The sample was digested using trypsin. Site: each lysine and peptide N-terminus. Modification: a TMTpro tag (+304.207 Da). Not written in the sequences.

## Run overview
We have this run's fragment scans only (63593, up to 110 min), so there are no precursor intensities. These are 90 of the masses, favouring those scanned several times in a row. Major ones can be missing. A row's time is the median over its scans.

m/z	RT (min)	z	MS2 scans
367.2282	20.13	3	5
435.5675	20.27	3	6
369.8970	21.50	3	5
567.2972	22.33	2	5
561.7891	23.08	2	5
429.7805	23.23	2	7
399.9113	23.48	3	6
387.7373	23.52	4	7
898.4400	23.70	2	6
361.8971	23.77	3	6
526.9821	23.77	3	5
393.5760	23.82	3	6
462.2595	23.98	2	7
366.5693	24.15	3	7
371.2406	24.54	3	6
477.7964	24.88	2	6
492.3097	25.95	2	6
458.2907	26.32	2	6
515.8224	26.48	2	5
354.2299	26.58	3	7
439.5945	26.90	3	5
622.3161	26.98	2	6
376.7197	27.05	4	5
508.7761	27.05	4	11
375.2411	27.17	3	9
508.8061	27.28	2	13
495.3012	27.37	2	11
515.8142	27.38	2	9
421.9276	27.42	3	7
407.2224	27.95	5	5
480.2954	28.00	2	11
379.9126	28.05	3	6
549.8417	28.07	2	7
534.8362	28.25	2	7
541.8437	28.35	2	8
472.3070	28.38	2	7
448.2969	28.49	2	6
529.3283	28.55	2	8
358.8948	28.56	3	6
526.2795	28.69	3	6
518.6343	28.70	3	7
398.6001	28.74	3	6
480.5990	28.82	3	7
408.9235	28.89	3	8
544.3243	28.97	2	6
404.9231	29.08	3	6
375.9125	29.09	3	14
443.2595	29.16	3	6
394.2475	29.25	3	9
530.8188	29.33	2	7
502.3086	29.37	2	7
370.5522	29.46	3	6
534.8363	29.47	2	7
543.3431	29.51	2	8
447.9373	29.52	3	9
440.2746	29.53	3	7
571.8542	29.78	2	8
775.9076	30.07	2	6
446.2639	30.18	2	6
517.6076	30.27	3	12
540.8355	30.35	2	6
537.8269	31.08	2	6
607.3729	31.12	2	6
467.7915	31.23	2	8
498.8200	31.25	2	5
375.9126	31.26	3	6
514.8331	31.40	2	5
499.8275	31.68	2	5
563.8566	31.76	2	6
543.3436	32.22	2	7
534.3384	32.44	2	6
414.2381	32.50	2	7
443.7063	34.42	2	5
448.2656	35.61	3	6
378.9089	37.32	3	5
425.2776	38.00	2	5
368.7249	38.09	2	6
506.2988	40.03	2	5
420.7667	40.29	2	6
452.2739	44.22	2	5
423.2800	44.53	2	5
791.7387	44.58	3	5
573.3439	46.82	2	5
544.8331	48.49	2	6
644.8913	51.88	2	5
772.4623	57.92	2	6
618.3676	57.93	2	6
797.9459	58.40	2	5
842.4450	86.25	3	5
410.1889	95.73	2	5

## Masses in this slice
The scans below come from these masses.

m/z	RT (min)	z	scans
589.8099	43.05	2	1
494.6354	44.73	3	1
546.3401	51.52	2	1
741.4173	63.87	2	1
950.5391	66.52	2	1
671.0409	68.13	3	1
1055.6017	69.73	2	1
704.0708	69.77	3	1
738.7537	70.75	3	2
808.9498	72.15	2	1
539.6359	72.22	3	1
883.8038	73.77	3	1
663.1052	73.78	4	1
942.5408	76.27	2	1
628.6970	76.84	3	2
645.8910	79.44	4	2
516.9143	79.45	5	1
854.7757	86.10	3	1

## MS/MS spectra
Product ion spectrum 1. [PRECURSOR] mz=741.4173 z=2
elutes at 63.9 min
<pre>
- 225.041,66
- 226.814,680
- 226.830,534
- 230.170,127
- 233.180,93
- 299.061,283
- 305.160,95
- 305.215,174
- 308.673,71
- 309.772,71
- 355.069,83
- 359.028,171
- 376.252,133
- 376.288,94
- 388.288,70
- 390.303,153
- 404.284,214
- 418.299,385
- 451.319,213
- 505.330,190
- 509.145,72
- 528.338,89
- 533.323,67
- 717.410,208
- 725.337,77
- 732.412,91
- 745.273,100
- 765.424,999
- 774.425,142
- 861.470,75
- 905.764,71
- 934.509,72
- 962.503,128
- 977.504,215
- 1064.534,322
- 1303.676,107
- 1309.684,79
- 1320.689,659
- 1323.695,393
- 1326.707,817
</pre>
Best match: ISPDGSTVVFR [confident, 99%]
Ion assignments:
<pre>
- 225.041,66 <n/a>
- 226.814,680 <n/a>
- 226.830,534 <n/a>
- 230.170,127 <n/a>
- 233.180,93 <n/a>
- 299.061,283 <n/a>
- 305.160,95 <y2-NH3>
- 305.215,174 <cleaved tag>
- 308.673,71 <n/a>
- 309.772,71 <n/a>
- 355.069,83 <n/a>
- 359.028,171 <n/a>
- 376.252,133 <n/a>
- 376.288,94 <n/a>
- 388.288,70 <n/a>
- 390.303,153 <a1>
- 404.284,214 <n/a>
- 418.299,385 <b1>
- 451.319,213 <n/a>
- 505.330,190 <b2>
- 509.145,72 <n/a>
- 528.338,89 <n/a>
- 533.323,67 <n/a>
- 717.410,208 <b4>
- 725.337,77 <n/a>
- 732.412,91 <p-H2O^2>
- 745.273,100 <n/a>
- 765.424,999 <y7>
- 774.425,142 <b5>
- 861.470,75 <b6>
- 905.764,71 <n/a>
- 934.509,72 <a7>
- 962.503,128 <b7>
- 977.504,215 <y9>
- 1064.534,322 <y10>
- 1303.676,107 <n/a>
- 1309.684,79 <n/a>
- 1320.689,659 <n/a>
- 1323.695,393 <n/a>
- 1326.707,817 <n/a>
</pre>

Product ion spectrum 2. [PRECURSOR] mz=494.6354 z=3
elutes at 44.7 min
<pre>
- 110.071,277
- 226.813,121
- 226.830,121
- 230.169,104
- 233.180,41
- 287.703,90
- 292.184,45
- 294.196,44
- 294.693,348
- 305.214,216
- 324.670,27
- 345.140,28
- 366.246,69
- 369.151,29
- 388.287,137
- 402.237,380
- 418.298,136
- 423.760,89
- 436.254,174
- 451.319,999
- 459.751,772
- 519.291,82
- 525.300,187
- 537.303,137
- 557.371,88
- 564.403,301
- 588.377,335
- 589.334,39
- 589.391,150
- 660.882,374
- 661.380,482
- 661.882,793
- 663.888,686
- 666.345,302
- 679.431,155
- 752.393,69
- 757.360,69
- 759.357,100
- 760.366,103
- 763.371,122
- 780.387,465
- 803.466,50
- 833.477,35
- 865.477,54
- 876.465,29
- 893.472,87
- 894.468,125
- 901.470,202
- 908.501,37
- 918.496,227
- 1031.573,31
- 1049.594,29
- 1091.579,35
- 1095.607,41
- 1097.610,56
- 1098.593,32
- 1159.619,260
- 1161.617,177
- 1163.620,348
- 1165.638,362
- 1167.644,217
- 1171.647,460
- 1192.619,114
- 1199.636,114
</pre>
Best match: LRNDDIK [confident, 98%]
Ion assignments:
<pre>
- 110.071,277 <n/a>
- 226.813,121 <n/a>
- 226.830,121 <n/a>
- 230.169,104 <n/a>
- 233.180,41 <n/a>
- 287.703,90 <b2^2>
- 292.184,45 <n/a>
- 294.196,44 <n/a>
- 294.693,348 <n/a>
- 305.214,216 <cleaved tag>
- 324.670,27 <n/a>
- 345.140,28 <n/a>
- 366.246,69 <n/a>
- 369.151,29 <n/a>
- 388.287,137 <n/a>
- 402.237,380 <b4^2>
- 418.298,136 <b1>
- 423.760,89 <n/a>
- 436.254,174 <n/a>
- 451.319,999 <y1>
- 459.751,772 <b5^2>
- 519.291,82 <n/a>
- 525.300,187 <n/a>
- 537.303,137 <n/a>
- 557.371,88 <b2-NH3>
- 564.403,301 <y2>
- 588.377,335 <n/a>
- 589.334,39 <n/a>
- 589.391,150 <n/a>
- 660.882,374 <n/a>
- 661.380,482 <n/a>
- 661.882,793 <n/a>
- 663.888,686 <n/a>
- 666.345,302 <n/a>
- 679.431,155 <y3>
- 752.393,69 <n/a>
- 757.360,69 <n/a>
- 759.357,100 <n/a>
- 760.366,103 <n/a>
- 763.371,122 <n/a>
- 780.387,465 <n/a>
- 803.466,50 <b4>
- 833.477,35 <n/a>
- 865.477,54 <n/a>
- 876.465,29 <n/a>
- 893.472,87 <n/a>
- 894.468,125 <n/a>
- 901.470,202 <b5-NH3>
- 908.501,37 <y5>
- 918.496,227 <b5>
- 1031.573,31 <b6>
- 1049.594,29 <n/a>
- 1091.579,35 <n/a>
- 1095.607,41 <n/a>
- 1097.610,56 <n/a>
- 1098.593,32 <n/a>
- 1159.619,260 <n/a>
- 1161.617,177 <n/a>
- 1163.620,348 <n/a>
- 1165.638,362 <n/a>
- 1167.644,217 <n/a>
- 1171.647,460 <n/a>
- 1192.619,114 <n/a>
- 1199.636,114 <n/a>
</pre>

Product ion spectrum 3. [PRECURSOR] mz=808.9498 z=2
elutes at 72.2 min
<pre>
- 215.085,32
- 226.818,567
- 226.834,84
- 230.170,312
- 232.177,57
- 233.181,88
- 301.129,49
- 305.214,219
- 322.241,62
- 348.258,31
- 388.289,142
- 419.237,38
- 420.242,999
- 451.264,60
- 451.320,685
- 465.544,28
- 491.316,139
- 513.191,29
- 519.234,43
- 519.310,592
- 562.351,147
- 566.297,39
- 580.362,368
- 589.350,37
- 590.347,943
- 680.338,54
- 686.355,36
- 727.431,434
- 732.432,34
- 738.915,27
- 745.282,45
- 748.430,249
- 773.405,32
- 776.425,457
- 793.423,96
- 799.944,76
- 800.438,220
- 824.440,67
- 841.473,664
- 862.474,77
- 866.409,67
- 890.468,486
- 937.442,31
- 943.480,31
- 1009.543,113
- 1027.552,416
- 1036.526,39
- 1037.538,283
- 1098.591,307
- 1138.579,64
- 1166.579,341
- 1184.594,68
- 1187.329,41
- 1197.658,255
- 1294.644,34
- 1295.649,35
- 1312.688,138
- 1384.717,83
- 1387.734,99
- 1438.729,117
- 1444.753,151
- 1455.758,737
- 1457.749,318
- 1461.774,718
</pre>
Best match: DVAWNFEK [confident, 99%]
Ion assignments:
<pre>
- 215.085,32 <n/a>
- 226.818,567 <n/a>
- 226.834,84 <n/a>
- 230.170,312 <n/a>
- 232.177,57 <n/a>
- 233.181,88 <n/a>
- 301.129,49 <internal-WN>
- 305.214,219 <cleaved tag>
- 322.241,62 <n/a>
- 348.258,31 <n/a>
- 388.289,142 <n/a>
- 419.237,38 <n/a>
- 420.242,999 <b1>
- 451.264,60 <n/a>
- 451.320,685 <y1>
- 465.544,28 <n/a>
- 491.316,139 <a2>
- 513.191,29 <n/a>
- 519.234,43 <internal-AWNF>
- 519.310,592 <b2>
- 562.351,147 <a3>
- 566.297,39 <n/a>
- 580.362,368 <y2>
- 589.350,37 <n/a>
- 590.347,943 <b3>
- 680.338,54 <n/a>
- 686.355,36 <n/a>
- 727.431,434 <y3>
- 732.432,34 <n/a>
- 738.915,27 <n/a>
- 745.282,45 <n/a>
- 748.430,249 <a4>
- 773.405,32 <n/a>
- 776.425,457 <b4>
- 793.423,96 <n/a>
- 799.944,76 <p-H2O^2>
- 800.438,220 <p-NH3^2>
- 824.440,67 <y4-NH3>
- 841.473,664 <y4>
- 862.474,77 <a5>
- 866.409,67 <n/a>
- 890.468,486 <b5>
- 937.442,31 <n/a>
- 943.480,31 <n/a>
- 1009.543,113 <y5-H2O>
- 1027.552,416 <y5>
- 1036.526,39 <n/a>
- 1037.538,283 <b6>
- 1098.591,307 <y6>
- 1138.579,64 <a7>
- 1166.579,341 <b7>
- 1184.594,68 <n/a>
- 1187.329,41 <n/a>
- 1197.658,255 <y7>
- 1294.644,34 <n/a>
- 1295.649,35 <n/a>
- 1312.688,138 <n/a>
- 1384.717,83 <n/a>
- 1387.734,99 <n/a>
- 1438.729,117 <n/a>
- 1444.753,151 <n/a>
- 1455.758,737 <n/a>
- 1457.749,318 <n/a>
- 1461.774,718 <n/a>
</pre>
Apparently also in the isolation window: FATSDLNDLYR, 2+, precursor 809.92. Ions: y3 at 451.264, y4 at 566.297, y5 at 680.338, y6 at 793.423

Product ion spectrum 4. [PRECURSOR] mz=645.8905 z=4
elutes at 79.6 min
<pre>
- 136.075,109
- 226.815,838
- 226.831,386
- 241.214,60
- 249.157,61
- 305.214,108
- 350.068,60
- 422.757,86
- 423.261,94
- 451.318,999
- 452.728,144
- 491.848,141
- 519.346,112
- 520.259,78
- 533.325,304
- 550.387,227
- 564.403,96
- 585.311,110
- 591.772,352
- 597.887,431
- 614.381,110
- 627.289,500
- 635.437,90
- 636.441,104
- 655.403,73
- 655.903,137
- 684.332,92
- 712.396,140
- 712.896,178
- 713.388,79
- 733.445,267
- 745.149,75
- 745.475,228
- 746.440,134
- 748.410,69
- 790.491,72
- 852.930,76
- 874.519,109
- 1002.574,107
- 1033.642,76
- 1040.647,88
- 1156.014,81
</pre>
Best match: DIIVEQLGVDPDKVK [confident, 99%]
Ion assignments:
<pre>
- 136.075,109 <n/a>
- 226.815,838 <n/a>
- 226.831,386 <n/a>
- 241.214,60 <n/a>
- 249.157,61 <n/a>
- 305.214,108 <cleaved tag>
- 350.068,60 <n/a>
- 422.757,86 <n/a>
- 423.261,94 <n/a>
- 451.318,999 <y1>
- 452.728,144 <n/a>
- 491.848,141 <y3^2>
- 519.346,112 <n/a>
- 520.259,78 <n/a>
- 533.325,304 <b2>
- 550.387,227 <y2>
- 564.403,96 <n/a>
- 585.311,110 <n/a>
- 591.772,352 <n/a>
- 597.887,431 <y5^2>
- 614.381,110 <n/a>
- 627.289,500 <n/a>
- 635.437,90 <n/a>
- 636.441,104 <n/a>
- 655.403,73 <y6^2>
- 655.903,137 <n/a>
- 684.332,92 <n/a>
- 712.396,140 <n/a>
- 712.896,178 <n/a>
- 713.388,79 <n/a>
- 733.445,267 <y8^2>
- 745.149,75 <n/a>
- 745.475,228 <b4>
- 746.440,134 <n/a>
- 748.410,69 <n/a>
- 790.491,72 <n/a>
- 852.930,76 <n/a>
- 874.519,109 <b5>
- 1002.574,107 <b6>
- 1033.642,76 <n/a>
- 1040.647,88 <n/a>
- 1156.014,81 <n/a>
</pre>

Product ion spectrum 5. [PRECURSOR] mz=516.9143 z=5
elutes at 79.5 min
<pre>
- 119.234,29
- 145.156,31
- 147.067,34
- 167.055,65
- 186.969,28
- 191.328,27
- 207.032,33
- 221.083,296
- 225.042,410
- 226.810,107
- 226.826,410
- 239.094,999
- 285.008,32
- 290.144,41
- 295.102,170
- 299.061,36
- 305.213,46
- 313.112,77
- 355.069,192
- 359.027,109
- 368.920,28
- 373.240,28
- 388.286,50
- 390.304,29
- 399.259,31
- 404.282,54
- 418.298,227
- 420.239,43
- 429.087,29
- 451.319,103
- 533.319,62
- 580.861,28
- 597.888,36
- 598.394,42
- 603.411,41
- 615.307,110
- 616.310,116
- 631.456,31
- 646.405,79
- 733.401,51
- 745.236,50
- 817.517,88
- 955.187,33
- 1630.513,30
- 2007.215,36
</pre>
The same neutral mass as scan 4, in a different charge state and at about the same time. The peaks in common include scan 4's b2, y1 and y5^2.
Best match: DIIVEQLGVDPDKVK [probable, 90%]
Ion assignments:
<pre>
- 119.234,29 <n/a>
- 145.156,31 <n/a>
- 147.067,34 <n/a>
- 167.055,65 <n/a>
- 186.969,28 <n/a>
- 191.328,27 <n/a>
- 207.032,33 <n/a>
- 221.083,296 <n/a>
- 225.042,410 <n/a>
- 226.810,107 <n/a>
- 226.826,410 <n/a>
- 239.094,999 <n/a>
- 285.008,32 <n/a>
- 290.144,41 <n/a>
- 295.102,170 <n/a>
- 299.061,36 <n/a>
- 305.213,46 <cleaved tag>
- 313.112,77 <n/a>
- 355.069,192 <n/a>
- 359.027,109 <n/a>
- 368.920,28 <n/a>
- 373.240,28 <n/a>
- 388.286,50 <n/a>
- 390.304,29 <n/a>
- 399.259,31 <n/a>
- 404.282,54 <n/a>
- 418.298,227 <n/a>
- 420.239,43 <b1>
- 429.087,29 <n/a>
- 451.319,103 <y1>
- 533.319,62 <b2>
- 580.861,28 <n/a>
- 597.888,36 <y5^2>
- 598.394,42 <y5^2+i>
- 603.411,41 <n/a>
- 615.307,110 <n/a>
- 616.310,116 <n/a>
- 631.456,31 <n/a>
- 646.405,79 <b3>
- 733.401,51 <n/a>
- 745.236,50 <n/a>
- 817.517,88 <n/a>
- 955.187,33 <n/a>
- 1630.513,30 <n/a>
- 2007.215,36 <n/a>
</pre>

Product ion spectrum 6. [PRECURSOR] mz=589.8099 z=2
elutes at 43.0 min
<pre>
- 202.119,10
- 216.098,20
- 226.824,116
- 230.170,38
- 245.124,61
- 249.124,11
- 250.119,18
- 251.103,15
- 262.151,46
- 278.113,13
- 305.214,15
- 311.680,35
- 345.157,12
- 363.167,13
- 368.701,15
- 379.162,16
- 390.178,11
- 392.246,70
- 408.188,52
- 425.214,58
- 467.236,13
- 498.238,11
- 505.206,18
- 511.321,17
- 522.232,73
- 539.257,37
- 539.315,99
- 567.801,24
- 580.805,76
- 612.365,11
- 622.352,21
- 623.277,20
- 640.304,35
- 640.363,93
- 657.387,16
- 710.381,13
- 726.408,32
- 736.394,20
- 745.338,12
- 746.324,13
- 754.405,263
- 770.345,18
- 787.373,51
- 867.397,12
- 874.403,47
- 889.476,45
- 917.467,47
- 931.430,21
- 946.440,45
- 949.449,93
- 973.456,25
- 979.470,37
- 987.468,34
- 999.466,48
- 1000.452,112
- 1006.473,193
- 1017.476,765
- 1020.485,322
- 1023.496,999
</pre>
Best match: SFTNYSR [confident, 99%]
Ion assignments:
<pre>
- 202.119,10 <n/a>
- 216.098,20 <n/a>
- 226.824,116 <n/a>
- 230.170,38 <n/a>
- 245.124,61 <y2-NH3>
- 249.124,11 <n/a>
- 250.119,18 <n/a>
- 251.103,15 <n/a>
- 262.151,46 <y2>
- 278.113,13 <n/a>
- 305.214,15 <cleaved tag>
- 311.680,35 <n/a>
- 345.157,12 <internal-FTN-H2O>
- 363.167,13 <internal-FTN>
- 368.701,15 <n/a>
- 379.162,16 <internal-TNY>
- 390.178,11 <n/a>
- 392.246,70 <b1>
- 408.188,52 <y3-NH3>
- 425.214,58 <y3>
- 467.236,13 <n/a>
- 498.238,11 <n/a>
- 505.206,18 <n/a>
- 511.321,17 <a2>
- 522.232,73 <y4-NH3>
- 539.257,37 <y4>
- 539.315,99 <b2>
- 567.801,24 <n/a>
- 580.805,76 <p-H2O^2>
- 612.365,11 <a3>
- 622.352,21 <b3-H2O>
- 623.277,20 <y5-NH3>
- 640.304,35 <y5>
- 640.363,93 <b3>
- 657.387,16 <n/a>
- 710.381,13 <n/a>
- 726.408,32 <a4>
- 736.394,20 <b4-H2O>
- 745.338,12 <n/a>
- 746.324,13 <n/a>
- 754.405,263 <b4>
- 770.345,18 <y6-NH3>
- 787.373,51 <y6>
- 867.397,12 <n/a>
- 874.403,47 <n/a>
- 889.476,45 <a5>
- 917.467,47 <b5>
- 931.430,21 <n/a>
- 946.440,45 <n/a>
- 949.449,93 <n/a>
- 973.456,25 <n/a>
- 979.470,37 <n/a>
- 987.468,34 <b6-NH3>
- 999.466,48 <n/a>
- 1000.452,112 <n/a>
- 1006.473,193 <n/a>
- 1017.476,765 <n/a>
- 1020.485,322 <n/a>
- 1023.496,999 <n/a>
</pre>

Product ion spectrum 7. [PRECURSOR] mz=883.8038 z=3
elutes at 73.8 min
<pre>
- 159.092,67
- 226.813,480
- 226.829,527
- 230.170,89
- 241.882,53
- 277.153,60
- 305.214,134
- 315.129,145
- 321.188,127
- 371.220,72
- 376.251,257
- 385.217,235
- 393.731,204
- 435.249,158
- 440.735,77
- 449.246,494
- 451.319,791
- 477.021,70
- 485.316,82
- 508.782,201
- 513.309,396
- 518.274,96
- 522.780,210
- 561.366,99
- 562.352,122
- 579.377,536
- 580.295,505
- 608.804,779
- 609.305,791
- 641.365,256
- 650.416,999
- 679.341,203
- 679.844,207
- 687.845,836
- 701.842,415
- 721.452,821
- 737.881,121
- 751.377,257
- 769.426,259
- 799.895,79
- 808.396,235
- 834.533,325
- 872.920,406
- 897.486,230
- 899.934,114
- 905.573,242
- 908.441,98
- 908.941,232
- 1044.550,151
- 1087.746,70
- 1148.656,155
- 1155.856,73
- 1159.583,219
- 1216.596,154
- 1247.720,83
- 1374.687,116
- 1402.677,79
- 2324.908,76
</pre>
Best match: AHQQQFDGWVNEALAAQK [confident, 99%]
Ion assignments:
<pre>
- 159.092,67 <immonium W>
- 226.813,480 <n/a>
- 226.829,527 <n/a>
- 230.170,89 <n/a>
- 241.882,53 <n/a>
- 277.153,60 <n/a>
- 305.214,134 <cleaved tag>
- 315.129,145 <internal-NEA>
- 321.188,127 <b3^2>
- 371.220,72 <n/a>
- 376.251,257 <b1>
- 385.217,235 <b4^2>
- 393.731,204 <n/a>
- 435.249,158 <n/a>
- 440.735,77 <b5-NH3^2>
- 449.246,494 <b5^2>
- 451.319,791 <y1>
- 477.021,70 <n/a>
- 485.316,82 <a2>
- 508.782,201 <n/a>
- 513.309,396 <b2>
- 518.274,96 <n/a>
- 522.780,210 <b6^2>
- 561.366,99 <y2-H2O>
- 562.352,122 <y2-NH3>
- 579.377,536 <y2>
- 580.295,505 <b7^2>
- 608.804,779 <b8^2>
- 609.305,791 <b8^2+i>
- 641.365,256 <b3>
- 650.416,999 <y3>
- 679.341,203 <n/a>
- 679.844,207 <n/a>
- 687.845,836 <n/a>
- 701.842,415 <b9^2>
- 721.452,821 <y4>
- 737.881,121 <n/a>
- 751.377,257 <b10^2>
- 769.426,259 <b4>
- 799.895,79 <n/a>
- 808.396,235 <b11^2>
- 834.533,325 <y5>
- 872.920,406 <b12^2>
- 897.486,230 <b5>
- 899.934,114 <b13-NH3^2>
- 905.573,242 <y6>
- 908.441,98 <b13^2>
- 908.941,232 <n/a>
- 1044.550,151 <b6>
- 1087.746,70 <n/a>
- 1148.656,155 <y8>
- 1155.856,73 <n/a>
- 1159.583,219 <b7>
- 1216.596,154 <b8>
- 1247.720,83 <y9>
- 1374.687,116 <a9>
- 1402.677,79 <b9>
- 2324.908,76 <n/a>
</pre>

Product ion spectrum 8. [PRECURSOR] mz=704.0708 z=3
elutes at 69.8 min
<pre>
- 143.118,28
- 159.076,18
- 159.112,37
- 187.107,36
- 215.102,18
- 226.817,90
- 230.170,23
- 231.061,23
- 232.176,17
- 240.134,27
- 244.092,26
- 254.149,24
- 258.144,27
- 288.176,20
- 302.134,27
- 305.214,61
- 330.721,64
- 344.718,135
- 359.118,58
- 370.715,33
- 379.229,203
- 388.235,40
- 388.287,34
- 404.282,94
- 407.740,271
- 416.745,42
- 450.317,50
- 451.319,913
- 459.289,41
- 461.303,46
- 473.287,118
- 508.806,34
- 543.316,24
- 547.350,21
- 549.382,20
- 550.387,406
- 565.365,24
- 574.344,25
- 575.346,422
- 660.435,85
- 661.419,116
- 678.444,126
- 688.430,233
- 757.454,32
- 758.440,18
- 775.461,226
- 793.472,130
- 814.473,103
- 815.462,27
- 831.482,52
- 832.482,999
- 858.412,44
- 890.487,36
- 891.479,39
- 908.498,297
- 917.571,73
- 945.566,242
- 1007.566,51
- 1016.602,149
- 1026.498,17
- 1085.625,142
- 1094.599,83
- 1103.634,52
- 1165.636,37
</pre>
Best match: VGNISGIASVDDQVK [confident, 99%]
Ion assignments:
<pre>
- 143.118,28 <n/a>
- 159.076,18 <internal-AS>
- 159.112,37 <internal-SV-CO>
- 187.107,36 <internal-SV>
- 215.102,18 <internal-VD>
- 226.817,90 <n/a>
- 230.170,23 <n/a>
- 231.061,23 <internal-DD>
- 232.176,17 <n/a>
- 240.134,27 <internal-ISG-H2O>
- 244.092,26 <internal-DQ>
- 254.149,24 <n/a>
- 258.144,27 <internal-ISG>
- 288.176,20 <n/a>
- 302.134,27 <internal-SVD>
- 305.214,61 <cleaved tag>
- 330.721,64 <n/a>
- 344.718,135 <n/a>
- 359.118,58 <internal-DDQ>
- 370.715,33 <n/a>
- 379.229,203 <n/a>
- 388.235,40 <y4-H2O^2>
- 388.287,34 <n/a>
- 404.282,94 <b1>
- 407.740,271 <n/a>
- 416.745,42 <n/a>
- 450.317,50 <n/a>
- 451.319,913 <y1>
- 459.289,41 <n/a>
- 461.303,46 <b2>
- 473.287,118 <n/a>
- 508.806,34 <n/a>
- 543.316,24 <n/a>
- 547.350,21 <a3>
- 549.382,20 <n/a>
- 550.387,406 <y2>
- 565.365,24 <n/a>
- 574.344,25 <n/a>
- 575.346,422 <b3>
- 660.435,85 <y3-H2O>
- 661.419,116 <y3-NH3>
- 678.444,126 <y3>
- 688.430,233 <b4>
- 757.454,32 <b5-H2O>
- 758.440,18 <b5-NH3>
- 775.461,226 <b5>
- 793.472,130 <y4>
- 814.473,103 <b6-H2O>
- 815.462,27 <b6-NH3>
- 831.482,52 <n/a>
- 832.482,999 <b6>
- 858.412,44 <n/a>
- 890.487,36 <y5-H2O>
- 891.479,39 <y5-NH3>
- 908.498,297 <y5>
- 917.571,73 <a7>
- 945.566,242 <b7>
- 1007.566,51 <y6>
- 1016.602,149 <b8>
- 1026.498,17 <n/a>
- 1085.625,142 <b9-H2O>
- 1094.599,83 <y7>
- 1103.634,52 <b9>
- 1165.636,37 <y8>
</pre>

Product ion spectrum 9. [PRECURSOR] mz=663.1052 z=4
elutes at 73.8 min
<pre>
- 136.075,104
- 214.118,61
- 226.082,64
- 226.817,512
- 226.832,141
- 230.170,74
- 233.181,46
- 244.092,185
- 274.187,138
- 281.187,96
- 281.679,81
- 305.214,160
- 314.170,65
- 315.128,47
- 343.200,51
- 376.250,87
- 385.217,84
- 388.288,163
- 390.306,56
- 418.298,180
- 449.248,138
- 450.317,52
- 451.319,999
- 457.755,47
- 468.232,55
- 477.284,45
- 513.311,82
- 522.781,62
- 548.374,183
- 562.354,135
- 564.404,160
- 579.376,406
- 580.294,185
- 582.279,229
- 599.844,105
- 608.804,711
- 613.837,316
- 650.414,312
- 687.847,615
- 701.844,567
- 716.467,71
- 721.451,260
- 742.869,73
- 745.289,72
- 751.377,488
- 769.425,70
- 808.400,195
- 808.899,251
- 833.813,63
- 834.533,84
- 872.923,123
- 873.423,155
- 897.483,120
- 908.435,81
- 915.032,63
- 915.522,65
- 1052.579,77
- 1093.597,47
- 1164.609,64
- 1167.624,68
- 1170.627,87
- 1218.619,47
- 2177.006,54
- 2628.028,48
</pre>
The same neutral mass as scan 7, at another charge and at about the same time. Shared peaks include scan 7's b11^2, b12^2, b13^2, y1, y2, y3, y4 and y5.
Best match: AHQQQFDGWVNEALAAQK [confident, 99%]
Ion assignments:
<pre>
- 136.075,104 <n/a>
- 214.118,61 <internal-VN>
- 226.082,64 <internal-NE-H2O>
- 226.817,512 <n/a>
- 226.832,141 <n/a>
- 230.170,74 <n/a>
- 233.181,46 <n/a>
- 244.092,185 <internal-NE>
- 274.187,138 <n/a>
- 281.187,96 <n/a>
- 281.679,81 <y2-NH3^2>
- 305.214,160 <cleaved tag>
- 314.170,65 <internal-EAL>
- 315.128,47 <internal-NEA>
- 343.200,51 <n/a>
- 376.250,87 <b1>
- 385.217,84 <b4^2>
- 388.288,163 <n/a>
- 390.306,56 <n/a>
- 418.298,180 <n/a>
- 449.248,138 <b5^2>
- 450.317,52 <n/a>
- 451.319,999 <y1>
- 457.755,47 <n/a>
- 468.232,55 <n/a>
- 477.284,45 <n/a>
- 513.311,82 <b2>
- 522.781,62 <b6^2>
- 548.374,183 <n/a>
- 562.354,135 <y2-NH3>
- 564.404,160 <n/a>
- 579.376,406 <y2>
- 580.294,185 <b7^2>
- 582.279,229 <n/a>
- 599.844,105 <n/a>
- 608.804,711 <b8^2>
- 613.837,316 <n/a>
- 650.414,312 <y3>
- 687.847,615 <n/a>
- 701.844,567 <b9^2>
- 716.467,71 <n/a>
- 721.451,260 <y4>
- 742.869,73 <b10-NH3^2>
- 745.289,72 <n/a>
- 751.377,488 <b10^2>
- 769.425,70 <b4>
- 808.400,195 <b11^2>
- 808.899,251 <b11^2+i>
- 833.813,63 <n/a>
- 834.533,84 <y5>
- 872.923,123 <b12^2>
- 873.423,155 <b12^2+i>
- 897.483,120 <b5>
- 908.435,81 <b13^2>
- 915.032,63 <n/a>
- 915.522,65 <n/a>
- 1052.579,77 <n/a>
- 1093.597,47 <n/a>
- 1164.609,64 <n/a>
- 1167.624,68 <n/a>
- 1170.627,87 <n/a>
- 1218.619,47 <n/a>
- 2177.006,54 <n/a>
- 2628.028,48 <n/a>
</pre>

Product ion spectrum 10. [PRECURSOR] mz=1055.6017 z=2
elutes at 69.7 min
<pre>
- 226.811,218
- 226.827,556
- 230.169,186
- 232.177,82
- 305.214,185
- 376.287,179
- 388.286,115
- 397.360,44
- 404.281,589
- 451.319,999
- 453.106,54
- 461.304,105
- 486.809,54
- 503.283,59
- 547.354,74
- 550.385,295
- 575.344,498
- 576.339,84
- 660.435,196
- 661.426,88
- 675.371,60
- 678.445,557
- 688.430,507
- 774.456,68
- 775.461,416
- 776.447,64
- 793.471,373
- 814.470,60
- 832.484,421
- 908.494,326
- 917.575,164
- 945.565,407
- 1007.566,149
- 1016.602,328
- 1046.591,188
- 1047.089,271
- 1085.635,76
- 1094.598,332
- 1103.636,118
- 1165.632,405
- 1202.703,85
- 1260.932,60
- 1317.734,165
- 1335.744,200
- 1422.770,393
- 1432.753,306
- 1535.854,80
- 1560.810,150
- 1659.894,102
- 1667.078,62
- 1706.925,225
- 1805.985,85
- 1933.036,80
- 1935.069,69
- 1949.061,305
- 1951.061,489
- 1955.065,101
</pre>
The same neutral mass as scan 8, at another charge and at about the same time. Recurring here: scan 8's y1, y2, y3, y4, y5, y6, y7 and y8.
Best match: VGNISGIASVDDQVK [confident, 99%]
Ion assignments:
<pre>
- 226.811,218 <n/a>
- 226.827,556 <n/a>
- 230.169,186 <n/a>
- 232.177,82 <n/a>
- 305.214,185 <cleaved tag>
- 376.287,179 <a1>
- 388.286,115 <n/a>
- 397.360,44 <n/a>
- 404.281,589 <b1>
- 451.319,999 <y1>
- 453.106,54 <n/a>
- 461.304,105 <b2>
- 486.809,54 <n/a>
- 503.283,59 <n/a>
- 547.354,74 <a3>
- 550.385,295 <y2>
- 575.344,498 <b3>
- 576.339,84 <n/a>
- 660.435,196 <y3-H2O>
- 661.426,88 <n/a>
- 675.371,60 <n/a>
- 678.445,557 <y3>
- 688.430,507 <b4>
- 774.456,68 <n/a>
- 775.461,416 <b5>
- 776.447,64 <y4-NH3>
- 793.471,373 <y4>
- 814.470,60 <b6-H2O>
- 832.484,421 <b6>
- 908.494,326 <y5>
- 917.575,164 <a7>
- 945.565,407 <b7>
- 1007.566,149 <y6>
- 1016.602,328 <b8>
- 1046.591,188 <p-H2O^2>
- 1047.089,271 <p-NH3^2>
- 1085.635,76 <n/a>
- 1094.598,332 <y7>
- 1103.636,118 <b9>
- 1165.632,405 <y8>
- 1202.703,85 <b10>
- 1260.932,60 <n/a>
- 1317.734,165 <b11>
- 1335.744,200 <y10>
- 1422.770,393 <y11>
- 1432.753,306 <b12>
- 1535.854,80 <y12>
- 1560.810,150 <b13>
- 1659.894,102 <b14>
- 1667.078,62 <n/a>
- 1706.925,225 <y14>
- 1805.985,85 <n/a>
- 1933.036,80 <n/a>
- 1935.069,69 <n/a>
- 1949.061,305 <n/a>
- 1951.061,489 <n/a>
- 1955.065,101 <n/a>
</pre>

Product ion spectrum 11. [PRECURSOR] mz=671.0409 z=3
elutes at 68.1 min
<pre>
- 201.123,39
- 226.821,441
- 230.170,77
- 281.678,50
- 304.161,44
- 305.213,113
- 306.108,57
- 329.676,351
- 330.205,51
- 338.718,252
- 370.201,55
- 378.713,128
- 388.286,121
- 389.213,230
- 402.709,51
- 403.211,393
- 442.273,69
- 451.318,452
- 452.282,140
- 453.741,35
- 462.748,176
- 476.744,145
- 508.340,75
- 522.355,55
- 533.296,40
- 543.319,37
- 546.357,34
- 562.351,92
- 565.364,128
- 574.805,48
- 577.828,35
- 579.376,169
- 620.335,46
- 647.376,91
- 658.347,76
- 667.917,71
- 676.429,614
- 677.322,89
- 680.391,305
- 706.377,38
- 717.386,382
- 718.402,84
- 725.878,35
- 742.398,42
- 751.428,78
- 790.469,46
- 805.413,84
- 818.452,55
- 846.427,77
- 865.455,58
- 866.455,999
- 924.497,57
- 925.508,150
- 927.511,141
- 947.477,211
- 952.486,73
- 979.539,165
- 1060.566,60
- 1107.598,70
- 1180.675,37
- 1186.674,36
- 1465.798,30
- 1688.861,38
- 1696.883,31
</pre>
Best match: FLDADIQNNPQK [confident, 99%]
Ion assignments:
<pre>
- 201.123,39 <n/a>
- 226.821,441 <n/a>
- 230.170,77 <n/a>
- 281.678,50 <y2-NH3^2>
- 304.161,44 <n/a>
- 305.213,113 <cleaved tag>
- 306.108,57 <n/a>
- 329.676,351 <n/a>
- 330.205,51 <y3-NH3^2>
- 338.718,252 <y3^2>
- 370.201,55 <n/a>
- 378.713,128 <n/a>
- 388.286,121 <n/a>
- 389.213,230 <n/a>
- 402.709,51 <n/a>
- 403.211,393 <n/a>
- 442.273,69 <n/a>
- 451.318,452 <y1>
- 452.282,140 <b1>
- 453.741,35 <n/a>
- 462.748,176 <n/a>
- 476.744,145 <n/a>
- 508.340,75 <n/a>
- 522.355,55 <n/a>
- 533.296,40 <n/a>
- 543.319,37 <n/a>
- 546.357,34 <n/a>
- 562.351,92 <y2-NH3>
- 565.364,128 <b2>
- 574.805,48 <n/a>
- 577.828,35 <n/a>
- 579.376,169 <y2>
- 620.335,46 <n/a>
- 647.376,91 <n/a>
- 658.347,76 <n/a>
- 667.917,71 <n/a>
- 676.429,614 <y3>
- 677.322,89 <n/a>
- 680.391,305 <b3>
- 706.377,38 <n/a>
- 717.386,382 <n/a>
- 718.402,84 <n/a>
- 725.878,35 <n/a>
- 742.398,42 <n/a>
- 751.428,78 <b4>
- 790.469,46 <y4>
- 805.413,84 <n/a>
- 818.452,55 <n/a>
- 846.427,77 <n/a>
- 865.455,58 <n/a>
- 866.455,999 <b5>
- 924.497,57 <n/a>
- 925.508,150 <n/a>
- 927.511,141 <n/a>
- 947.477,211 <n/a>
- 952.486,73 <n/a>
- 979.539,165 <b6>
- 1060.566,60 <n/a>
- 1107.598,70 <b7>
- 1180.675,37 <n/a>
- 1186.674,36 <n/a>
- 1465.798,30 <n/a>
- 1688.861,38 <n/a>
- 1696.883,31 <n/a>
</pre>
Apparently also in the isolation window: HTDFFLTEPSSSALR, 3+, precursor 671.35. Ions: b2 at 543.319, y6 at 620.335, b3 at 658.347, y7 at 717.386, b4 at 805.413, y8 at 846.427, y9 at 947.477, b5 at 952.486, y10 at 1060.566

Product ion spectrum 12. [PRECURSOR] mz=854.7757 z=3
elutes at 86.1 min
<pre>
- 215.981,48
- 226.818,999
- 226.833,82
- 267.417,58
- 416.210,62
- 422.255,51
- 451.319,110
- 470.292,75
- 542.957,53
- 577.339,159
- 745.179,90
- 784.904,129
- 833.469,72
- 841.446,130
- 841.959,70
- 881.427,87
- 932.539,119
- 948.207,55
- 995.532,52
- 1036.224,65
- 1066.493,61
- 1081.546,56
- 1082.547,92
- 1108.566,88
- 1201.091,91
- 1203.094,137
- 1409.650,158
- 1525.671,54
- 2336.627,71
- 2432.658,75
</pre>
Best match: SKDVDGEDNLWFELMR [probable, 90%]
Ion assignments:
<pre>
- 215.981,48 <n/a>
- 226.818,999 <n/a>
- 226.833,82 <n/a>
- 267.417,58 <n/a>
- 416.210,62 <n/a>
- 422.255,51 <n/a>
- 451.319,110 <n/a>
- 470.292,75 <b3^2>
- 542.957,53 <n/a>
- 577.339,159 <b5^2>
- 745.179,90 <n/a>
- 784.904,129 <b9^2>
- 833.469,72 <n/a>
- 841.446,130 <b10^2>
- 841.959,70 <n/a>
- 881.427,87 <y6>
- 932.539,119 <n/a>
- 948.207,55 <n/a>
- 995.532,52 <n/a>
- 1036.224,65 <n/a>
- 1066.493,61 <n/a>
- 1081.546,56 <n/a>
- 1082.547,92 <n/a>
- 1108.566,88 <y8>
- 1201.091,91 <n/a>
- 1203.094,137 <n/a>
- 1409.650,158 <y11>
- 1525.671,54 <n/a>
- 2336.627,71 <n/a>
- 2432.658,75 <n/a>
</pre>

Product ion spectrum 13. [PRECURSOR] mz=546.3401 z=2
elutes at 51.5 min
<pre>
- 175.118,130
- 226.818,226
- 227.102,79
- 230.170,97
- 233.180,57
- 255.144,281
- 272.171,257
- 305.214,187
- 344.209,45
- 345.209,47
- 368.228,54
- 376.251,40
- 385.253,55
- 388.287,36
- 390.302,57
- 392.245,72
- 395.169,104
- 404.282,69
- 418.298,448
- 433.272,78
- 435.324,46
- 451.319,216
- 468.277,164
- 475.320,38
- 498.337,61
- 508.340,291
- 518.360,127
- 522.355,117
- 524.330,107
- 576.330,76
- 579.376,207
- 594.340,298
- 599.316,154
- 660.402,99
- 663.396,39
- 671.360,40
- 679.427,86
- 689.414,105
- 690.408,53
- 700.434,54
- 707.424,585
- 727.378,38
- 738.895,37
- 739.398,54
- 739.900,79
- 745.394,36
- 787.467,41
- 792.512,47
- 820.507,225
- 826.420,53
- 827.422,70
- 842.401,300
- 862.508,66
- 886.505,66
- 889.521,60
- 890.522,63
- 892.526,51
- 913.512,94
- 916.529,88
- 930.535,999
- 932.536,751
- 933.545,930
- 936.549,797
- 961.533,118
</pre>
Best match: STTLIPR [possible, 50%]; STTIIPR [possible, 50%]
Ion assignments, assuming the first:
<pre>
- 175.118,130 <y1>
- 226.818,226 <n/a>
- 227.102,79 <n/a>
- 230.170,97 <n/a>
- 233.180,57 <n/a>
- 255.144,281 <y2-NH3>
- 272.171,257 <y2>
- 305.214,187 <cleaved tag>
- 344.209,45 <n/a>
- 345.209,47 <n/a>
- 368.228,54 <y3-NH3>
- 376.251,40 <n/a>
- 385.253,55 <y3>
- 388.287,36 <n/a>
- 390.302,57 <n/a>
- 392.245,72 <b1>
- 395.169,104 <n/a>
- 404.282,69 <n/a>
- 418.298,448 <n/a>
- 433.272,78 <n/a>
- 435.324,46 <n/a>
- 451.319,216 <n/a>
- 468.277,164 <n/a>
- 475.320,38 <n/a>
- 498.337,61 <y4>
- 508.340,291 <n/a>
- 518.360,127 <n/a>
- 522.355,117 <n/a>
- 524.330,107 <n/a>
- 576.330,76 <b3-H2O>
- 579.376,207 <n/a>
- 594.340,298 <b3>
- 599.316,154 <n/a>
- 660.402,99 <n/a>
- 663.396,39 <n/a>
- 671.360,40 <n/a>
- 679.427,86 <a4>
- 689.414,105 <b4-H2O>
- 690.408,53 <n/a>
- 700.434,54 <y6>
- 707.424,585 <b4>
- 727.378,38 <n/a>
- 738.895,37 <n/a>
- 739.398,54 <n/a>
- 739.900,79 <n/a>
- 745.394,36 <n/a>
- 787.467,41 <n/a>
- 792.512,47 <a5>
- 820.507,225 <b5>
- 826.420,53 <n/a>
- 827.422,70 <n/a>
- 842.401,300 <n/a>
- 862.508,66 <n/a>
- 886.505,66 <n/a>
- 889.521,60 <n/a>
- 890.522,63 <n/a>
- 892.526,51 <n/a>
- 913.512,94 <n/a>
- 916.529,88 <n/a>
- 930.535,999 <n/a>
- 932.536,751 <n/a>
- 933.545,930 <n/a>
- 936.549,797 <n/a>
- 961.533,118 <n/a>
</pre>

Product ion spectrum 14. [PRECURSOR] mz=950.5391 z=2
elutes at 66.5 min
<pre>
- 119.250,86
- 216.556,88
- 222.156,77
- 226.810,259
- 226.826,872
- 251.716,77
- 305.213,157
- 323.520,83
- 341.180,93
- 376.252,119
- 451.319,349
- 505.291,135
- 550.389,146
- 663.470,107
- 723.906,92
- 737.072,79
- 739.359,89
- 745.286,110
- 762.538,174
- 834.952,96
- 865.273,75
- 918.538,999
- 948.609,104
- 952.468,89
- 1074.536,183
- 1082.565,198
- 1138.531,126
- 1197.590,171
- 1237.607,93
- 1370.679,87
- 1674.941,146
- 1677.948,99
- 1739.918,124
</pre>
Best match: AESM[Oxidation]GGVADVLVK [confident, 99%]
Ion assignments:
<pre>
- 119.250,86 <n/a>
- 216.556,88 <n/a>
- 222.156,77 <n/a>
- 226.810,259 <n/a>
- 226.826,872 <n/a>
- 251.716,77 <n/a>
- 305.213,157 <cleaved tag>
- 323.520,83 <n/a>
- 341.180,93 <n/a>
- 376.252,119 <b1>
- 451.319,349 <y1>
- 505.291,135 <b2>
- 550.389,146 <y2>
- 663.470,107 <y3>
- 723.906,92 <n/a>
- 737.072,79 <n/a>
- 739.359,89 <b4>
- 745.286,110 <n/a>
- 762.538,174 <y4>
- 834.952,96 <n/a>
- 865.273,75 <n/a>
- 918.538,999 <p-CH4SO^2>
- 948.609,104 <y6>
- 952.468,89 <b7>
- 1074.536,183 <b9-CH4SO>
- 1082.565,198 <n/a>
- 1138.531,126 <b9>
- 1197.590,171 <n/a>
- 1237.607,93 <b10>
- 1370.679,87 <n/a>
- 1674.941,146 <n/a>
- 1677.948,99 <n/a>
- 1739.918,124 <n/a>
</pre>

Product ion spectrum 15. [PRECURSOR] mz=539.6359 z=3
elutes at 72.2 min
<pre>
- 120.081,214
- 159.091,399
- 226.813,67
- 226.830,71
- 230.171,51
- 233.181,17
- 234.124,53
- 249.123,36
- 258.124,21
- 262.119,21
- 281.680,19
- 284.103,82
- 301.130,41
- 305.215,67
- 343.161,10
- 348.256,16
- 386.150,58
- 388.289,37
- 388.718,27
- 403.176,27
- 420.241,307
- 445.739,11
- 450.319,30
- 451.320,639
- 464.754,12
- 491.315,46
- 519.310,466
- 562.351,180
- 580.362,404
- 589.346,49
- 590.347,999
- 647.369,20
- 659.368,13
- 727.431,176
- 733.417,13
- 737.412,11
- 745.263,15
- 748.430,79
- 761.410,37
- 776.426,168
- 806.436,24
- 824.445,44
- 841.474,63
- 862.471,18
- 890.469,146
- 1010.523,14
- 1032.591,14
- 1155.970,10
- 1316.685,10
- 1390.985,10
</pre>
The same neutral mass as scan 3, at another charge and at about the same time. The peaks in common include that scan's b2, b3, b4, b5, y1, y2, y3 and y4.
Best match: DVAWNFEK [confident, 99%]
Ion assignments:
<pre>
- 120.081,214 <immonium F>
- 159.091,399 <immonium W>
- 226.813,67 <n/a>
- 226.830,71 <n/a>
- 230.171,51 <n/a>
- 233.181,17 <n/a>
- 234.124,53 <internal-NF-CO>
- 249.123,36 <n/a>
- 258.124,21 <internal-AW>
- 262.119,21 <internal-NF>
- 281.680,19 <y2-H2O^2>
- 284.103,82 <n/a>
- 301.130,41 <internal-WN>
- 305.215,67 <cleaved tag>
- 343.161,10 <n/a>
- 348.256,16 <n/a>
- 386.150,58 <n/a>
- 388.289,37 <n/a>
- 388.718,27 <n/a>
- 403.176,27 <n/a>
- 420.241,307 <b1>
- 445.739,11 <n/a>
- 450.319,30 <n/a>
- 451.320,639 <y1>
- 464.754,12 <n/a>
- 491.315,46 <a2>
- 519.310,466 <b2>
- 562.351,180 <a3>
- 580.362,404 <y2>
- 589.346,49 <n/a>
- 590.347,999 <b3>
- 647.369,20 <n/a>
- 659.368,13 <n/a>
- 727.431,176 <y3>
- 733.417,13 <n/a>
- 737.412,11 <n/a>
- 745.263,15 <n/a>
- 748.430,79 <a4>
- 761.410,37 <n/a>
- 776.426,168 <b4>
- 806.436,24 <n/a>
- 824.445,44 <y4-NH3>
- 841.474,63 <y4>
- 862.471,18 <a5>
- 890.469,146 <b5>
- 1010.523,14 <y5-NH3>
- 1032.591,14 <n/a>
- 1155.970,10 <n/a>
- 1316.685,10 <n/a>
- 1390.985,10 <n/a>
</pre>

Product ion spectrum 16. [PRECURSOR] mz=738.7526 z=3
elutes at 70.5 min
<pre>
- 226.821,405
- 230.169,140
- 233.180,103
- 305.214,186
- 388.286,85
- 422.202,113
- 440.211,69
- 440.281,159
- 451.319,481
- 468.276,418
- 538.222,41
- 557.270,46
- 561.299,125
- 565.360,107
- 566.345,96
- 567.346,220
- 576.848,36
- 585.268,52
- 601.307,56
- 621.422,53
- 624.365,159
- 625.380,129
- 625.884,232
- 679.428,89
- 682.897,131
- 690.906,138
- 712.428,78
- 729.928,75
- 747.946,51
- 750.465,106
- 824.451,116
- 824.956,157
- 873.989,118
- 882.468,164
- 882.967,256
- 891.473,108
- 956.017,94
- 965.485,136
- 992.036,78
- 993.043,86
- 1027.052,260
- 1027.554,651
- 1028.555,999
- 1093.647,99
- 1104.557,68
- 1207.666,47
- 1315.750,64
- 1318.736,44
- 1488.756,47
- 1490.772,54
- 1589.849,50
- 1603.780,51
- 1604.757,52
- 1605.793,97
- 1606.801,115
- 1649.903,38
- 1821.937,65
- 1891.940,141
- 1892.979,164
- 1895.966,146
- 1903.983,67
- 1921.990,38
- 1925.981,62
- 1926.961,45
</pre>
Best match: YVGPEDRPFVALDK [confident, 99%]
Ion assignments:
<pre>
- 226.821,405 <n/a>
- 230.169,140 <n/a>
- 233.180,103 <n/a>
- 305.214,186 <cleaved tag>
- 388.286,85 <n/a>
- 422.202,113 <n/a>
- 440.211,69 <n/a>
- 440.281,159 <a1>
- 451.319,481 <y1>
- 468.276,418 <b1>
- 538.222,41 <n/a>
- 557.270,46 <n/a>
- 561.299,125 <b7^2>
- 565.360,107 <n/a>
- 566.345,96 <y2>
- 567.346,220 <b2>
- 576.848,36 <n/a>
- 585.268,52 <n/a>
- 601.307,56 <b8-NH3^2>
- 621.422,53 <n/a>
- 624.365,159 <b3>
- 625.380,129 <y8^2>
- 625.884,232 <n/a>
- 679.428,89 <y3>
- 682.897,131 <y9^2>
- 690.906,138 <n/a>
- 712.428,78 <n/a>
- 729.928,75 <n/a>
- 747.946,51 <n/a>
- 750.465,106 <y4>
- 824.451,116 <y12^2>
- 824.956,157 <b12^2>
- 873.989,118 <y13^2>
- 882.468,164 <b13^2>
- 882.967,256 <b13^2+i>
- 891.473,108 <n/a>
- 956.017,94 <n/a>
- 965.485,136 <b6>
- 992.036,78 <n/a>
- 993.043,86 <n/a>
- 1027.052,260 <n/a>
- 1027.554,651 <n/a>
- 1028.555,999 <n/a>
- 1093.647,99 <y7>
- 1104.557,68 <b7-NH3>
- 1207.666,47 <n/a>
- 1315.750,64 <n/a>
- 1318.736,44 <n/a>
- 1488.756,47 <n/a>
- 1490.772,54 <n/a>
- 1589.849,50 <n/a>
- 1603.780,51 <n/a>
- 1604.757,52 <n/a>
- 1605.793,97 <n/a>
- 1606.801,115 <n/a>
- 1649.903,38 <n/a>
- 1821.937,65 <n/a>
- 1891.940,141 <n/a>
- 1892.979,164 <n/a>
- 1895.966,146 <n/a>
- 1903.983,67 <n/a>
- 1921.990,38 <n/a>
- 1925.981,62 <n/a>
- 1926.961,45 <n/a>
</pre>

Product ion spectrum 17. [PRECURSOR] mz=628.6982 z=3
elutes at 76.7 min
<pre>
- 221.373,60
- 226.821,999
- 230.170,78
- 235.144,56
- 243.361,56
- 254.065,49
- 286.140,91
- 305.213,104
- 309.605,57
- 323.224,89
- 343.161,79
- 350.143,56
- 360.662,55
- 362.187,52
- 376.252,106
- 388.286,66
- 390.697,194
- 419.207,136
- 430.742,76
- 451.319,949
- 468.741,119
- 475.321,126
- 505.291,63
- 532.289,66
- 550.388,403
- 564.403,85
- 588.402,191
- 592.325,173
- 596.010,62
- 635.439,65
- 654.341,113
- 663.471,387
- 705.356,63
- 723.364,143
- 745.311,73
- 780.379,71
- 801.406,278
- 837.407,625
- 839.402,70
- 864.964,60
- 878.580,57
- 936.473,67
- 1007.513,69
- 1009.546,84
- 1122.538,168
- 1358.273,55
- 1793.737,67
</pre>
Against scan 14, this peptide measures about 15.99 Da lighter. Shared peaks include that scan's b1, b2, y1, y2 and y3. Shifted by that mass: scan 14's b4 to 723.364, b7 to 936.473, b9 to 1122.538.
Best match: AESMGGVADVLVK [confident, 99%]
Ion assignments:
<pre>
- 221.373,60 <n/a>
- 226.821,999 <n/a>
- 230.170,78 <n/a>
- 235.144,56 <n/a>
- 243.361,56 <n/a>
- 254.065,49 <n/a>
- 286.140,91 <internal-VAD>
- 305.213,104 <cleaved tag>
- 309.605,57 <n/a>
- 323.224,89 <n/a>
- 343.161,79 <internal-GVAD>
- 350.143,56 <n/a>
- 360.662,55 <n/a>
- 362.187,52 <n/a>
- 376.252,106 <b1>
- 388.286,66 <n/a>
- 390.697,194 <n/a>
- 419.207,136 <n/a>
- 430.742,76 <n/a>
- 451.319,949 <y1>
- 468.741,119 <n/a>
- 475.321,126 <n/a>
- 505.291,63 <b2>
- 532.289,66 <n/a>
- 550.388,403 <y2>
- 564.403,85 <n/a>
- 588.402,191 <n/a>
- 592.325,173 <b3>
- 596.010,62 <n/a>
- 635.439,65 <n/a>
- 654.341,113 <n/a>
- 663.471,387 <y3>
- 705.356,63 <b4-H2O>
- 723.364,143 <b4>
- 745.311,73 <n/a>
- 780.379,71 <b5>
- 801.406,278 <n/a>
- 837.407,625 <b6>
- 839.402,70 <n/a>
- 864.964,60 <n/a>
- 878.580,57 <n/a>
- 936.473,67 <b7>
- 1007.513,69 <b8>
- 1009.546,84 <n/a>
- 1122.538,168 <b9>
- 1358.273,55 <n/a>
- 1793.737,67 <n/a>
</pre>

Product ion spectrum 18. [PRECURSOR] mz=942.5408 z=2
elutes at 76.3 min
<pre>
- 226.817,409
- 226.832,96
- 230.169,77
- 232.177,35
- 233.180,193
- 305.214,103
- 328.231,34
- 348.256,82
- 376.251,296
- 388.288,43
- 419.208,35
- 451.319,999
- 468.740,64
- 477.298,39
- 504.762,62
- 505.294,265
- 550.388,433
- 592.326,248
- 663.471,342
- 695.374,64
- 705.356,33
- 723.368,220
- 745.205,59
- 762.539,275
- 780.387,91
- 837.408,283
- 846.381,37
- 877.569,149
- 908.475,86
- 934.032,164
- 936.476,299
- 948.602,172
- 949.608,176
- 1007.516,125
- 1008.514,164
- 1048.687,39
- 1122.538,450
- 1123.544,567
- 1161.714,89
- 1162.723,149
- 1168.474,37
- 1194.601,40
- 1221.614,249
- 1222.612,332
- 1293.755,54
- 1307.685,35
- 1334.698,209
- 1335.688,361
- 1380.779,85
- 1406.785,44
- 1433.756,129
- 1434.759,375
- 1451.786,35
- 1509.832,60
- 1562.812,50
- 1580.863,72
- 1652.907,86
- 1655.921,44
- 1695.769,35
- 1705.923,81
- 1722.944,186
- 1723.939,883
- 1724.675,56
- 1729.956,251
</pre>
Same neutral mass as scan 17, at another charge and at about the same time. The peaks in common include that scan's b5, b6, b7, b8, b9, y1, y2 and y3.
Best match: AESMGGVADVLVK [confident, 99%]
Ion assignments:
<pre>
- 226.817,409 <n/a>
- 226.832,96 <n/a>
- 230.169,77 <n/a>
- 232.177,35 <n/a>
- 233.180,193 <n/a>
- 305.214,103 <cleaved tag>
- 328.231,34 <n/a>
- 348.256,82 <a1>
- 376.251,296 <b1>
- 388.288,43 <n/a>
- 419.208,35 <n/a>
- 451.319,999 <y1>
- 468.740,64 <n/a>
- 477.298,39 <a2>
- 504.762,62 <n/a>
- 505.294,265 <b2>
- 550.388,433 <y2>
- 592.326,248 <b3>
- 663.471,342 <y3>
- 695.374,64 <a4>
- 705.356,33 <b4-H2O>
- 723.368,220 <b4>
- 745.205,59 <n/a>
- 762.539,275 <y4>
- 780.387,91 <b5>
- 837.408,283 <b6>
- 846.381,37 <n/a>
- 877.569,149 <y5>
- 908.475,86 <n/a>
- 934.032,164 <p-NH3^2>
- 936.476,299 <b7>
- 948.602,172 <y6>
- 949.608,176 <y6+i>
- 1007.516,125 <b8>
- 1008.514,164 <n/a>
- 1048.687,39 <n/a>
- 1122.538,450 <b9>
- 1123.544,567 <b9+i>
- 1161.714,89 <y9>
- 1162.723,149 <n/a>
- 1168.474,37 <n/a>
- 1194.601,40 <n/a>
- 1221.614,249 <b10>
- 1222.612,332 <b10+i>
- 1293.755,54 <n/a>
- 1307.685,35 <n/a>
- 1334.698,209 <b11>
- 1335.688,361 <n/a>
- 1380.779,85 <n/a>
- 1406.785,44 <n/a>
- 1433.756,129 <b12>
- 1434.759,375 <n/a>
- 1451.786,35 <n/a>
- 1509.832,60 <n/a>
- 1562.812,50 <n/a>
- 1580.863,72 <n/a>
- 1652.907,86 <n/a>
- 1655.921,44 <n/a>
- 1695.769,35 <n/a>
- 1705.923,81 <n/a>
- 1722.944,186 <n/a>
- 1723.939,883 <n/a>
- 1724.675,56 <n/a>
- 1729.956,251 <n/a>
</pre>

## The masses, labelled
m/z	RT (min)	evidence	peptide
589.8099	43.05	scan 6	SFTNYSR
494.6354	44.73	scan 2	LRNDDIK
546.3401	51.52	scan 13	STTLIPR (I or L uncertain)
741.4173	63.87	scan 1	ISPDGSTVVFR
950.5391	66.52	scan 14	AESM[Oxidation]GGVADVLVK
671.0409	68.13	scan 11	FLDADIQNNPQK
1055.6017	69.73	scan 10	VGNISGIASVDDQVK
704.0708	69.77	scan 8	VGNISGIASVDDQVK
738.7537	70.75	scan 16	YVGPEDRPFVALDK
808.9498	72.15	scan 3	DVAWNFEK
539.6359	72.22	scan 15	DVAWNFEK
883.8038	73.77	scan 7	AHQQQFDGWVNEALAAQK
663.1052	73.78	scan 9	AHQQQFDGWVNEALAAQK
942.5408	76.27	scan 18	AESMGGVADVLVK
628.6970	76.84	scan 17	AESMGGVADVLVK
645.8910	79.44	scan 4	DIIVEQLGVDPDKVK
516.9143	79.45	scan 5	DIIVEQLGVDPDKVK
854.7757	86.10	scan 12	SKDVDGEDNLWFELMR